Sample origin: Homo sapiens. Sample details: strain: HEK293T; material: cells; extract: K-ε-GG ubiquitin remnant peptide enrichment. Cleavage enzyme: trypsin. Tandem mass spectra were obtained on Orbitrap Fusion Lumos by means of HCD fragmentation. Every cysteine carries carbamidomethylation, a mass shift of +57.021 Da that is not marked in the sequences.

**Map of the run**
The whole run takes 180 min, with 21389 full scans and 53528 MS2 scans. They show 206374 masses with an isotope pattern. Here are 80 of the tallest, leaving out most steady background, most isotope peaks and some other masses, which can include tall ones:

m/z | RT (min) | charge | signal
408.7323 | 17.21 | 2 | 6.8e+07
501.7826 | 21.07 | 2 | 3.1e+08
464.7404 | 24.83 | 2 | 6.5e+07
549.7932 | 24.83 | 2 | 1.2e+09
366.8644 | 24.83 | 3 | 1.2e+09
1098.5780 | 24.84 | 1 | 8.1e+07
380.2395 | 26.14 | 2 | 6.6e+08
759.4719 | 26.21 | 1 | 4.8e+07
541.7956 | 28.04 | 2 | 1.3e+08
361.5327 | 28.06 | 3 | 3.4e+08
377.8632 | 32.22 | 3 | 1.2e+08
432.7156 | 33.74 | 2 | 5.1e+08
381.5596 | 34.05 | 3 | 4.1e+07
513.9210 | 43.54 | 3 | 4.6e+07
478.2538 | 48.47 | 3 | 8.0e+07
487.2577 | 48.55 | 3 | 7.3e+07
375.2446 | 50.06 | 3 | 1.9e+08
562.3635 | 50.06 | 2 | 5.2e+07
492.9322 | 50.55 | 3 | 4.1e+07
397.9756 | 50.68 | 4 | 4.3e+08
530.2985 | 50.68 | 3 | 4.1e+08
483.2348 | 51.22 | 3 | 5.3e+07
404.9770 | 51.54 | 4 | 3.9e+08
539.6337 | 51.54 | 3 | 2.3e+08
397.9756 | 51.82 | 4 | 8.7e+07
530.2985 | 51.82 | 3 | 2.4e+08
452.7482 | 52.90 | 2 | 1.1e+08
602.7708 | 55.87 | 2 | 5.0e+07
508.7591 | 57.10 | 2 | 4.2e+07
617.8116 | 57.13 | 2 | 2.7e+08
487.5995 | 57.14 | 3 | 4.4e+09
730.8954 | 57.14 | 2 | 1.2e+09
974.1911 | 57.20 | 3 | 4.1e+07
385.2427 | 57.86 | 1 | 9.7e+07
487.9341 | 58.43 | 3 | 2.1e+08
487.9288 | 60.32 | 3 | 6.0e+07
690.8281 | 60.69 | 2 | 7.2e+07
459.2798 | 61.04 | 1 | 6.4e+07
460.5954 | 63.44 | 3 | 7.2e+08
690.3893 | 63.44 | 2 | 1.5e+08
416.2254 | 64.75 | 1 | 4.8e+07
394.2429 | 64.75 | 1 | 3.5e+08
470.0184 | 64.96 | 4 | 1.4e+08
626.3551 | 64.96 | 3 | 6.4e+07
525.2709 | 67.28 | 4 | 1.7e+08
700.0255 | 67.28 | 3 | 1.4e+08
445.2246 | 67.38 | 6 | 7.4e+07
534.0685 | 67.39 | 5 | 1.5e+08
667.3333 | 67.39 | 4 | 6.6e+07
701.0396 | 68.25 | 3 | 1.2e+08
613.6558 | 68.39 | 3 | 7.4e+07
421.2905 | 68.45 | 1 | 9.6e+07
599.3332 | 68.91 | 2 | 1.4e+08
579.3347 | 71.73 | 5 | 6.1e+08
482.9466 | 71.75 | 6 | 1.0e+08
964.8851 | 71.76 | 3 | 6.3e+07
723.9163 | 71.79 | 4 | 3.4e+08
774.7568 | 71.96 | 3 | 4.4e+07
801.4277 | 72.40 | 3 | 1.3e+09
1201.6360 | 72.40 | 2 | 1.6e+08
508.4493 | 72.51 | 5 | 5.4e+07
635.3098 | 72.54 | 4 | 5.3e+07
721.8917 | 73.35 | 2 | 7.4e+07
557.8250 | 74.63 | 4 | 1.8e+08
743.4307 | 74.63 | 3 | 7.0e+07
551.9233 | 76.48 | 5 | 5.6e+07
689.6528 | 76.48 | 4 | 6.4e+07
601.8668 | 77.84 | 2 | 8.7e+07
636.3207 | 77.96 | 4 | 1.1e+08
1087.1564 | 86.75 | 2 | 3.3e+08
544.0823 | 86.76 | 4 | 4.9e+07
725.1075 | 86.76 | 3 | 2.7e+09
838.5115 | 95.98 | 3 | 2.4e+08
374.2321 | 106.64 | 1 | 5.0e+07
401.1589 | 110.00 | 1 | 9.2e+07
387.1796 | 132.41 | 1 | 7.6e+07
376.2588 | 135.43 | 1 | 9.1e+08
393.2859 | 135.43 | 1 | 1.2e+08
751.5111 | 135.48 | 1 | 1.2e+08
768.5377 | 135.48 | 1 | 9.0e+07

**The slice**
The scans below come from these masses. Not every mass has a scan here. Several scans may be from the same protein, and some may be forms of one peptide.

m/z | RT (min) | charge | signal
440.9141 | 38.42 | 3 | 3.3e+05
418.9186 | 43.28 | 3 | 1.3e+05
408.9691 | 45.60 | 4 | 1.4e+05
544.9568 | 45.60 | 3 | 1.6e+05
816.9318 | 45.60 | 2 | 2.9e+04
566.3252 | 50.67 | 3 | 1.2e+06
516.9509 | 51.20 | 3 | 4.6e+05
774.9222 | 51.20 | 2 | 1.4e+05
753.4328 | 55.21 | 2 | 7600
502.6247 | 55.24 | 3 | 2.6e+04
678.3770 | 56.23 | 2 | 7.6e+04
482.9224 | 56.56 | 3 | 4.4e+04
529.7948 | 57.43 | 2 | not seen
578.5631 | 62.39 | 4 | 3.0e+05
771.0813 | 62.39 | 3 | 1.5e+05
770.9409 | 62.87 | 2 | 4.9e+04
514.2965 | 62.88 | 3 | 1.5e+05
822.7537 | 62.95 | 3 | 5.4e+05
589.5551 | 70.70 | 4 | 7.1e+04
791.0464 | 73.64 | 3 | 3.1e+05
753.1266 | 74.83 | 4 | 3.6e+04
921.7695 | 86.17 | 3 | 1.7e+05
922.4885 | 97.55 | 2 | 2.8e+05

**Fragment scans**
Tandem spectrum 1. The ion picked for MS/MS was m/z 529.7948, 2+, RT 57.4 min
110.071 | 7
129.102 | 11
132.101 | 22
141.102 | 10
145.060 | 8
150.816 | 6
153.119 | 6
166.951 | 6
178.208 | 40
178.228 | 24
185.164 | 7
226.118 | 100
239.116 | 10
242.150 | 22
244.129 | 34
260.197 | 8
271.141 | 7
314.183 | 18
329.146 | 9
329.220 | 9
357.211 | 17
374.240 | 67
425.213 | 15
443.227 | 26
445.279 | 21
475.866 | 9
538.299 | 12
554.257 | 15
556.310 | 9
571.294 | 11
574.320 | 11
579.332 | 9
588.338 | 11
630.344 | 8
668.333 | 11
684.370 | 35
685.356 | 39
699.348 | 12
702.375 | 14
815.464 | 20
Peptide call: GSVLQEAK(+114.04)L
Reliability: very strong
Not ruled out: none in contention
Interpreted peaks: y1 (132.10), y2 (374.24), y3 (445.28), y4 (574.32), y5 (702.38), y6 (815.46), b2 (145.06), b3 (244.13), b4 (357.21), b7 (685.36), y4-H2O (556.31), y5-H2O (684.37), b3-H2O (226.12), b7-NH3 (668.33), a4 (329.22), int. LQ (242.15), int. AK(+114.04) (314.18), int. QEA (329.15), int. EAK(+114.04)-H2O (425.21), int. EAK(+114.04) (443.23)

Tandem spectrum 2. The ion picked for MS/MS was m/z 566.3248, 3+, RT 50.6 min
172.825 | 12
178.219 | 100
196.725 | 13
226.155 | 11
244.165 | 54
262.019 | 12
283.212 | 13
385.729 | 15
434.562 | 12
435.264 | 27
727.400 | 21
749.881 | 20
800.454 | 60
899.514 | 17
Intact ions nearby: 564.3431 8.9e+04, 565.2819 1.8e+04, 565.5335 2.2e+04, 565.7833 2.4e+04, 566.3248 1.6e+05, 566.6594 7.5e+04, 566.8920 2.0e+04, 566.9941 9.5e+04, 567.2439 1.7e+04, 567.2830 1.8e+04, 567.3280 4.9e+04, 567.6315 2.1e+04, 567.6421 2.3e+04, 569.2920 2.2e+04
Peptide call: KIDQK(+114.04)AVDSQILPK
Reliability: weak
Not ruled out: K(+114.04)IDQKAVDSQILPK (very weak)
Positional isomers that this scan does not fully resolve.
Interpreted peaks (best match): y2 (244.17), y7 (800.45), y8 (899.51), b5 (727.40), y2-H2O (226.16)

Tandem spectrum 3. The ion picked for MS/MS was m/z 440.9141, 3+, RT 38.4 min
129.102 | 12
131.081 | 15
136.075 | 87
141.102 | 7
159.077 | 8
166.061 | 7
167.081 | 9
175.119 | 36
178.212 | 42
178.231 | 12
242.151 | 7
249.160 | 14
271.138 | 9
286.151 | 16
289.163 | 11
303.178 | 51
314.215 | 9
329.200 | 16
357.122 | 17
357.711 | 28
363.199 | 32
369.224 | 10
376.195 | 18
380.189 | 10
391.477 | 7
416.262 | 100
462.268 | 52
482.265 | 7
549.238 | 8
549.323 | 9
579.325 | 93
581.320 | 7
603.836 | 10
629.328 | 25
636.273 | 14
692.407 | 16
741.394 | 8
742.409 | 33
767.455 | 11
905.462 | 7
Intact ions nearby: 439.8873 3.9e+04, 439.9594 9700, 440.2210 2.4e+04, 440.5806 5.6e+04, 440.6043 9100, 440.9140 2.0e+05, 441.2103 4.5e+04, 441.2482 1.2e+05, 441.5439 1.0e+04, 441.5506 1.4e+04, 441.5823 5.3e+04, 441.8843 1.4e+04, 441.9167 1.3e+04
Peptide call: KK(+114.04)EELYLQR
Reliability: moderate
Not ruled out: K(+114.04)KEELYLQR (very weak)
Positional isomers that this scan does not fully resolve.
Interpreted peaks (best match): y1 (175.12), y2 (303.18), y3 (416.26), y4 (579.33), y5 (692.41), b4 (629.33), b5 (742.41), y2-NH3 (286.15), b5-NH3++ (363.20), int. LQ (242.15), immonium Y (136.08)

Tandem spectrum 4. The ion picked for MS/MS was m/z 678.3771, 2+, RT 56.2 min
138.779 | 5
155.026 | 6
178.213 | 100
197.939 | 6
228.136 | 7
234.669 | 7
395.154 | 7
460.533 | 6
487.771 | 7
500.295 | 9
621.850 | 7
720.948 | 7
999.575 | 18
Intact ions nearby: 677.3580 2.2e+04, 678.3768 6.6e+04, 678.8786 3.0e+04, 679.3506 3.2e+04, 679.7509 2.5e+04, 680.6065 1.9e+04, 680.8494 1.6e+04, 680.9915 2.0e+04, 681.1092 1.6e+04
Peptide call: LNEPIK(+114.04)VLCR
Reliability: weak
Not ruled out: none in contention
Interpreted peaks: y7 (999.58), y7++ (500.30), b2 (228.14)

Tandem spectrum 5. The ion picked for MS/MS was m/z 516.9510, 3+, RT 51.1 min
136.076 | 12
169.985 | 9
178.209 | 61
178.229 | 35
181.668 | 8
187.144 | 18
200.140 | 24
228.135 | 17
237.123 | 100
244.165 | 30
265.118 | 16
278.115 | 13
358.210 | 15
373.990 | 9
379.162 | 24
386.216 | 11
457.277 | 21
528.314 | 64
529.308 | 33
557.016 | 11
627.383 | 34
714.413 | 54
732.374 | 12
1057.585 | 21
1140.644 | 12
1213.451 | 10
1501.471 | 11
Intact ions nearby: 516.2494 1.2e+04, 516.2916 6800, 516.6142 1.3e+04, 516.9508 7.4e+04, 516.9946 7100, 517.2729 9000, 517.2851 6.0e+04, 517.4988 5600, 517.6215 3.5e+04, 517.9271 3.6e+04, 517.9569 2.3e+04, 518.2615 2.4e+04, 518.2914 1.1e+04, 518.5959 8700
Peptide call: TYNITK(+114.04)SVAVNPK
Reliability: very strong
Not ruled out: none in contention
Interpreted peaks: y2 (244.17), y3 (358.21), y4 (457.28), y5 (528.31), y6 (627.38), y7 (714.41), y9++ (529.31), b2 (265.12), b3 (379.16), a2 (237.12), int. NI-CO (200.14), int. NI (228.14), int. YN (278.12), immonium Y (136.08)

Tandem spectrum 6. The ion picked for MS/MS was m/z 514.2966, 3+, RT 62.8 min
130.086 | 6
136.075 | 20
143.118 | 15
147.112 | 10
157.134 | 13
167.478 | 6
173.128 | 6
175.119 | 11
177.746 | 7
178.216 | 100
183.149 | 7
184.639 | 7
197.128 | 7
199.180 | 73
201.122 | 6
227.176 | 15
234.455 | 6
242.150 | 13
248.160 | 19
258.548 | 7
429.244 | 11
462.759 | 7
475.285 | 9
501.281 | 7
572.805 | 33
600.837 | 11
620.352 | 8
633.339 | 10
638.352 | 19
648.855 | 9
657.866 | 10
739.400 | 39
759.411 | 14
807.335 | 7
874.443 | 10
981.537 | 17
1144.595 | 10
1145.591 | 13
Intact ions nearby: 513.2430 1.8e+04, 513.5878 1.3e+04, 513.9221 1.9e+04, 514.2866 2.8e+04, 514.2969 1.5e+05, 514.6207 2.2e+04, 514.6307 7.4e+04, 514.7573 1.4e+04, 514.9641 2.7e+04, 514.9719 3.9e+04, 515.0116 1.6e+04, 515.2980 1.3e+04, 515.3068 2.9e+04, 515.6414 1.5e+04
Peptide call: LIGIYK(+114.04)TYNITK
Reliability: very strong
Not ruled out: none in contention
Interpreted peaks: y1 (147.11), y2 (248.16), y4 (475.29), y5 (638.35), y6 (739.40), y7 (981.54), y8 (1144.60), y8++ (572.81), b2 (227.18), y1-NH3 (130.09), y10-H2O++ (648.86), a2 (199.18), immonium Y (136.08), y8 isotope (1145.59)

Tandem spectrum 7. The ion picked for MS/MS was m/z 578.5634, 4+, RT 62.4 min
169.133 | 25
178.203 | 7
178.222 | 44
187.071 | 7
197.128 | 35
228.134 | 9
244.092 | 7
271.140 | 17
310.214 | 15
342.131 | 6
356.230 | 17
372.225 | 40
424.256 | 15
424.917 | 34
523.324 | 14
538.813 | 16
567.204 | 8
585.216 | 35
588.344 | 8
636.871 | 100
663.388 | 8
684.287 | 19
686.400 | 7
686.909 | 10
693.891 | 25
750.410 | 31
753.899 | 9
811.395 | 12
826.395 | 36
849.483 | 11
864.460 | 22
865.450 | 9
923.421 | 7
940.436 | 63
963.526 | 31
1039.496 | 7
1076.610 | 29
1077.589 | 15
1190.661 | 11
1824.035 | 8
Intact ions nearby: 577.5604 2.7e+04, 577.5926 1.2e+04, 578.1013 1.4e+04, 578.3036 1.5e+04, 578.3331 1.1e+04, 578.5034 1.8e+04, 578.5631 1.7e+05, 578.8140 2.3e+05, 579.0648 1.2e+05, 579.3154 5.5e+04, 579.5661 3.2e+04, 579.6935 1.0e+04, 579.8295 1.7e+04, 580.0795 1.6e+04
Peptide call: LK(+114.04)PDEGGEVPVLNVSYKPQK
Reliability: very strong
Not ruled out: none in contention
Interpreted peaks: y3 (372.23), y5 (663.39), y6 (750.41), y7 (849.48), y8 (963.53), y9 (1076.61), y9++ (538.81), y10++ (588.34), y11++ (636.87), y11+++ (424.92), y12++ (686.40), b2 (356.23), b7 (811.40), b8 (940.44), b9 (1039.50), int. VP-CO (169.13), int. EG (187.07), int. VP (197.13), int. LN (228.13), int. EGG (244.09), int. PVL (310.21), int. PDE (342.13), int. PVLN (424.26), int. PVLNV (523.32), int. PDEGGE (585.22)

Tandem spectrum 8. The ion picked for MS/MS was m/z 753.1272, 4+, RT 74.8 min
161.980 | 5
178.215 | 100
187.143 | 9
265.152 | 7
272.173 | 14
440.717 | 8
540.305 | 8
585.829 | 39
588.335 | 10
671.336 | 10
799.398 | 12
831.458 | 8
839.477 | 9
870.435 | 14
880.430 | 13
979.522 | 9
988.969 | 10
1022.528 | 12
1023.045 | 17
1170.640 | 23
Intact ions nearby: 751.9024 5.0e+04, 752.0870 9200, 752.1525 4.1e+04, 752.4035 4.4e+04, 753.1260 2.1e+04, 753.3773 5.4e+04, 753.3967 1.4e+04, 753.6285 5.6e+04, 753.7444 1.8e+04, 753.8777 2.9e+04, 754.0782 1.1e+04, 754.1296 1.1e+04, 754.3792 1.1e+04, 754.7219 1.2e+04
Peptide call: DK(+114.04)EAIQAYSESLMTSAPK(+114.04)GSVLQEAK
Reliability: very weak
Not ruled out: none in contention
Interpreted peaks: y5 (588.34), y8 (831.46), y10 (1170.64), y10++ (585.83), b5 (671.34), b6 (799.40), b7 (870.44)

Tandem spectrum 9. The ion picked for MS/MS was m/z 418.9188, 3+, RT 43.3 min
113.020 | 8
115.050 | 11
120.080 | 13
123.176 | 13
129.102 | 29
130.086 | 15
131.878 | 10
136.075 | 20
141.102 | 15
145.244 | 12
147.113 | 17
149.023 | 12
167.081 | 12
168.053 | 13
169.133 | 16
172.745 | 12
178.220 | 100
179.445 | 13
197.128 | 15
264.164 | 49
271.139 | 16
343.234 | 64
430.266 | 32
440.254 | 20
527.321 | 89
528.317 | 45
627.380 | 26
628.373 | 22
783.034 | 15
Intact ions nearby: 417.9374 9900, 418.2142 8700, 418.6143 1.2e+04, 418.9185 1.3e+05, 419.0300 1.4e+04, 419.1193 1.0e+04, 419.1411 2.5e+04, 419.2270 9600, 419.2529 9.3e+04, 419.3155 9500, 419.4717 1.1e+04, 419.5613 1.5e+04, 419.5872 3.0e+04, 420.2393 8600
Peptide call: LK(+114.04)ATVTPSPVK
Reliability: very strong
Not ruled out: none in contention
Interpreted peaks: y1 (147.11), y3 (343.23), y4 (430.27), y5 (527.32), y5++ (264.16), y6 (628.37), b4 (528.32), b5 (627.38), y1-H2O (129.10), y1-NH3 (130.09), int. PV-CO (169.13), int. PV (197.13)

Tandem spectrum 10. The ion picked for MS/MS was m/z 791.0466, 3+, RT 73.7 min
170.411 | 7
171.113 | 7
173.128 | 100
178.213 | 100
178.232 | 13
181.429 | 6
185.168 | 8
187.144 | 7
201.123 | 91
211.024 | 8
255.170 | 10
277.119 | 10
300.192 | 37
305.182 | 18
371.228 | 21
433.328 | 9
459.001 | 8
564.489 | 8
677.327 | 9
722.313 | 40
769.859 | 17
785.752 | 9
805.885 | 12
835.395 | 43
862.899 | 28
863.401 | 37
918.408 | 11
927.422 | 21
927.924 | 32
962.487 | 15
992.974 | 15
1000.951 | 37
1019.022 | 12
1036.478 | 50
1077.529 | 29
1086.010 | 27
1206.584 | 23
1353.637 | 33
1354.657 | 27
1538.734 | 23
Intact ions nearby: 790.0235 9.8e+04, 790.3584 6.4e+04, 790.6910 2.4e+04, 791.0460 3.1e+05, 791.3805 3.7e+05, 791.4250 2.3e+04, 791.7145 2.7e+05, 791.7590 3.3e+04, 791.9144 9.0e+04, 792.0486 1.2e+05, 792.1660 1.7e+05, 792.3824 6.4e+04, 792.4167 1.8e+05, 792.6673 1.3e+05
Peptide call: SLVAFEGEGQFEK(+114.04)LCQESAK
Reliability: very strong
Not ruled out: none in contention
Interpreted peaks: y3 (305.18), y6 (722.31), y7 (835.40), y8 (1077.53), y9 (1206.58), y10 (1353.64), y10++ (677.33), y12 (1538.73), y12++ (769.86), y14++ (862.90), y15++ (927.42), y16++ (1000.95), y17++ (1036.48), y18++ (1086.01), b2 (201.12), b3 (300.19), b4 (371.23), y15-H2O++ (918.41), a2 (173.13), int. VA (171.11), int. FE (277.12), y14++ isotope (863.40), y15++ isotope (927.92)

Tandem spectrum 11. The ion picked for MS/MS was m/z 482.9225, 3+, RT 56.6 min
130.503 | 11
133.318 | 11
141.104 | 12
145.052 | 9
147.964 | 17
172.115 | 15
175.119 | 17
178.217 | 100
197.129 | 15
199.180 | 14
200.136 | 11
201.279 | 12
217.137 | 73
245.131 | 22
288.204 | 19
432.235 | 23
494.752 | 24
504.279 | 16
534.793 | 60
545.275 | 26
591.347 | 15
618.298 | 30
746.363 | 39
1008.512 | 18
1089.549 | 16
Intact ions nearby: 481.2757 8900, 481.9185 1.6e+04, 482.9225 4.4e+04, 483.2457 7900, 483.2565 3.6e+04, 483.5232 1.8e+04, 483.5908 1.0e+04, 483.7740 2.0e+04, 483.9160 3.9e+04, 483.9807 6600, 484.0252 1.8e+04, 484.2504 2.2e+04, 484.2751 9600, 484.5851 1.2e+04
Peptide call: MLITK(+114.04)QADWAR
Reliability: very strong
Not ruled out: none in contention
Interpreted peaks: y1 (175.12), y3 (432.24), y5 (618.30), y6 (746.36), y7++ (494.75), y8 (1089.55), y8++ (545.28), b2 (245.13), a2 (217.14)

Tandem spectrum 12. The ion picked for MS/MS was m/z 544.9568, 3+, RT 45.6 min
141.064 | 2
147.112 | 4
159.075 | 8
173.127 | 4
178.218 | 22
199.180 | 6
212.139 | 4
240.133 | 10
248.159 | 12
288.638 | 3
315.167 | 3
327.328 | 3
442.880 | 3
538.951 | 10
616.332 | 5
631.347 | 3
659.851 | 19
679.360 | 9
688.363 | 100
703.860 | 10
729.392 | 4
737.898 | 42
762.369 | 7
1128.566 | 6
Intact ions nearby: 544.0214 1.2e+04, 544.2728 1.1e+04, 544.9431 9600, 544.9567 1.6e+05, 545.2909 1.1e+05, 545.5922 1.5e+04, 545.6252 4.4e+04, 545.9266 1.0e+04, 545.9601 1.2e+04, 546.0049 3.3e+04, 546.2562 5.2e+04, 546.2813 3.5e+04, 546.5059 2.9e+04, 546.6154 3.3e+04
Peptide call: GTVGSILDRK(+114.04)DETK
Reliability: strong
Not ruled out: none in contention
Interpreted peaks: y1 (147.11), y2 (248.16), y9++ (616.33), y10++ (659.85), y11++ (688.36), y12++ (737.90), b2 (159.08), b4 (315.17), y11-H2O++ (679.36), y12-NH3++ (729.39), b2-H2O (141.06), b3-H2O (240.13), precursor-H2O+++ (538.95)

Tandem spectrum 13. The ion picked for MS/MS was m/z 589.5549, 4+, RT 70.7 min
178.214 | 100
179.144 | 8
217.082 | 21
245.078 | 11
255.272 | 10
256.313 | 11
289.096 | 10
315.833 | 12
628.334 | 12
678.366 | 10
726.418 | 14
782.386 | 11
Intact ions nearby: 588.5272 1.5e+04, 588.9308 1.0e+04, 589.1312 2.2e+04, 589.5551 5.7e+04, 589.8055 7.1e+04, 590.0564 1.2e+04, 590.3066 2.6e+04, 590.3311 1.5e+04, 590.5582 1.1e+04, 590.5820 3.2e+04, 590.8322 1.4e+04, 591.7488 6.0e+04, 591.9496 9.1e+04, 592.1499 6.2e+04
Peptide call: DETK(+114.04)TQAIVCQQLDLTHLK
Reliability: weak
Not ruled out: none in contention
Interpreted peaks: y6 (726.42), y10++ (628.33), b2 (245.08), a2 (217.08)

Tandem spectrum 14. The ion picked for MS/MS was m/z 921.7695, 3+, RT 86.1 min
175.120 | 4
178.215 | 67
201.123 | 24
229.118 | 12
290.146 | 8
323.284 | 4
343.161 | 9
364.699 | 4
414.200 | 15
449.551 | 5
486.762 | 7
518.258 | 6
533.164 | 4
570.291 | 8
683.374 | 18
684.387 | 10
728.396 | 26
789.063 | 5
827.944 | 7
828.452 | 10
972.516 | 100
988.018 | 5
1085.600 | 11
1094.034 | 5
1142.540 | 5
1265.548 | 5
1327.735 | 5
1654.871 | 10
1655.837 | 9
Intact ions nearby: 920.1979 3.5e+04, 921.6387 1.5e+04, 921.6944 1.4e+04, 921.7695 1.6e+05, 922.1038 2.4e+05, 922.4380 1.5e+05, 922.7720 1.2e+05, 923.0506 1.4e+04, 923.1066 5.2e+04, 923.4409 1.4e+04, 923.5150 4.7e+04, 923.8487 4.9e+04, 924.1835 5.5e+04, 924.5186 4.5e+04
Peptide call: DINAYNCEEPTEK(+114.04)LPFPIIDDR
Reliability: very strong
Not ruled out: none in contention
Interpreted peaks: y1 (175.12), y2 (290.15), y4 (518.26), y6 (728.40), y6++ (364.70), y8 (972.52), y8++ (486.76), y9 (1085.60), y10 (1327.74), y13 (1654.87), y13++ (827.94), y17++ (1094.03), b2 (229.12), b3 (343.16), b4 (414.20), a2 (201.12), int. NCEE (533.16), int. PTEK(+114.04) (570.29), int. PTEK(+114.04)L (683.37), y13++ isotope (828.45)

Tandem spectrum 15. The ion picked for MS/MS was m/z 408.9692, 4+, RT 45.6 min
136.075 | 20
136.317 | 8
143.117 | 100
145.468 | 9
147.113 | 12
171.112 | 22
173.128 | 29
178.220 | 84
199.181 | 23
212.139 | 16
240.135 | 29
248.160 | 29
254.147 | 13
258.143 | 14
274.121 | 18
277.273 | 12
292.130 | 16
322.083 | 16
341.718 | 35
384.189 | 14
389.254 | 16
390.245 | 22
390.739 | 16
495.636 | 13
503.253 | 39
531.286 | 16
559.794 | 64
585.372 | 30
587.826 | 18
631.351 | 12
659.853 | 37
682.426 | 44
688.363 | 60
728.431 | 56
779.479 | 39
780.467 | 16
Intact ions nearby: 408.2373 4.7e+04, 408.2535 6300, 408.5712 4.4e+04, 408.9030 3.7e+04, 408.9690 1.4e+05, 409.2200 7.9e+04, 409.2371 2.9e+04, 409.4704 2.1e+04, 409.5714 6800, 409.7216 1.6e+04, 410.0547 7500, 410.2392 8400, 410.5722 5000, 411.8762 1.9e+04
Same neutral mass as scan 12, in a different charge state and at about the same time. The peaks in common include that scan's y1, y2, y10++ and y11++.
Peptide call: GTVGSILDRK(+114.04)DETK
Reliability: strong
Not ruled out: none in contention
Interpreted peaks: y1 (147.11), y2 (248.16), y7++ (503.25), y8++ (559.79), y10++ (659.85), y11++ (688.36), b3 (258.14), b3-H2O (240.14), b5-H2O (384.19)

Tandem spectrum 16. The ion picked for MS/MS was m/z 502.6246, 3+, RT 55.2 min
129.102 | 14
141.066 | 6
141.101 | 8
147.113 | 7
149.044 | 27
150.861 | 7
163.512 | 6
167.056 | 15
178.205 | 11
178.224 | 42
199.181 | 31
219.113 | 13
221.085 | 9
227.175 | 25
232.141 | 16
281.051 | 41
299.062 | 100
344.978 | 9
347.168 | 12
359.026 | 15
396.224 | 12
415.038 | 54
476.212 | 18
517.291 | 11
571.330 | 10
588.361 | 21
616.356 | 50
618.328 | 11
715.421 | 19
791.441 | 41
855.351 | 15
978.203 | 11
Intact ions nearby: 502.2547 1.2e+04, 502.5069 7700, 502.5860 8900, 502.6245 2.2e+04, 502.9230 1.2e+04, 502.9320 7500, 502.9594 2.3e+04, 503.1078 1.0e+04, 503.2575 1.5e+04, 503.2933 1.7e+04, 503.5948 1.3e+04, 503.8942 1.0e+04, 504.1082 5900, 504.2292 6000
Peptide call: RFVNVVPTFGK(+114.04)K
Reliability: strong
Not ruled out: none in contention
Interpreted peaks: y1 (147.11), y6 (791.44), y6++ (396.22), b4 (517.29), b5 (616.36), b6 (715.42), y1-H2O (129.10), a5 (588.36)

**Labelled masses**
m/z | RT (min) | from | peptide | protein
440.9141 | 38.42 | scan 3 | KK(+114.04)EELYLQR (site uncertain) | SMC4
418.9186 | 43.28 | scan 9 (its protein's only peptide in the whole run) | LK(+114.04)ATVTPSPVK | NUCKS1 (rests on one peptide)
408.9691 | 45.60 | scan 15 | GTVGSILDRK(+114.04)DETK | ABCE1
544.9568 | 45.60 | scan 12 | GTVGSILDRK(+114.04)DETK | ABCE1
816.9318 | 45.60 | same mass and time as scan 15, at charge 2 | GTVGSILDRK(+114.04)DETK | ABCE1
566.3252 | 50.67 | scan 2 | KIDQK(+114.04)AVDSQILPK (site uncertain) | RPL6
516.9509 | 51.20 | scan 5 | TYNITK(+114.04)SVAVNPK | SMC4
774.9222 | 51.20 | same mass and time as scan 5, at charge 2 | TYNITK(+114.04)SVAVNPK | SMC4
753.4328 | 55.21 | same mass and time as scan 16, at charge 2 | RFVNVVPTFGK(+114.04)K | FAU
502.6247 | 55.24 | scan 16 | RFVNVVPTFGK(+114.04)K | FAU
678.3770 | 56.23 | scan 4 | LNEPIK(+114.04)VLCR (uncertain) | SMC4, if the peptide is right
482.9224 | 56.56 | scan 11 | MLITK(+114.04)QADWAR | IFT122
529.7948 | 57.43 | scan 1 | GSVLQEAK(+114.04)L | SCARB1 (or a close relative)
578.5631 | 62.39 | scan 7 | LK(+114.04)PDEGGEVPVLNVSYKPQK | ABCE1
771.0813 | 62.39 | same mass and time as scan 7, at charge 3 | LK(+114.04)PDEGGEVPVLNVSYKPQK | ABCE1
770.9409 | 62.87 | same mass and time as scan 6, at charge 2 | LIGIYK(+114.04)TYNITK | SMC4
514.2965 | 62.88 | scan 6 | LIGIYK(+114.04)TYNITK | SMC4
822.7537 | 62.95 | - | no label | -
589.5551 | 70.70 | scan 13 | DETK(+114.04)TQAIVCQQLDLTHLK (uncertain) | ABCE1, if the peptide is right
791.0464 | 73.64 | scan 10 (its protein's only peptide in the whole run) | SLVAFEGEGQFEK(+114.04)LCQESAK | NSD2 (rests on one peptide)
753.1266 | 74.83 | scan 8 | DK(+114.04)EAIQAYSESLMTSAPK(+114.04)GSVLQEAK (only a guess) | SCARB1 (or a close relative), if the peptide is right
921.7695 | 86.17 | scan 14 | DINAYNCEEPTEK(+114.04)LPFPIIDDR | PRDX6
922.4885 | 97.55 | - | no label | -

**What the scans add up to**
- Scans 3, 5 and 6: 3 peptides of Structural maintenance of chromosomes protein 4 (SMC4, Q9NTJ3). These scans cover residues 1098-1106 and 1262-1280 of its 1288 residues. Scan 4 may belong here too.
- Scans 7, 12 and 15: 2 peptides of ATP-binding cassette sub-family E member 1 (ABCE1, P61221). These scans cover residues 182-195 and 396-415 of its 599 residues. Scan 13 may belong here too.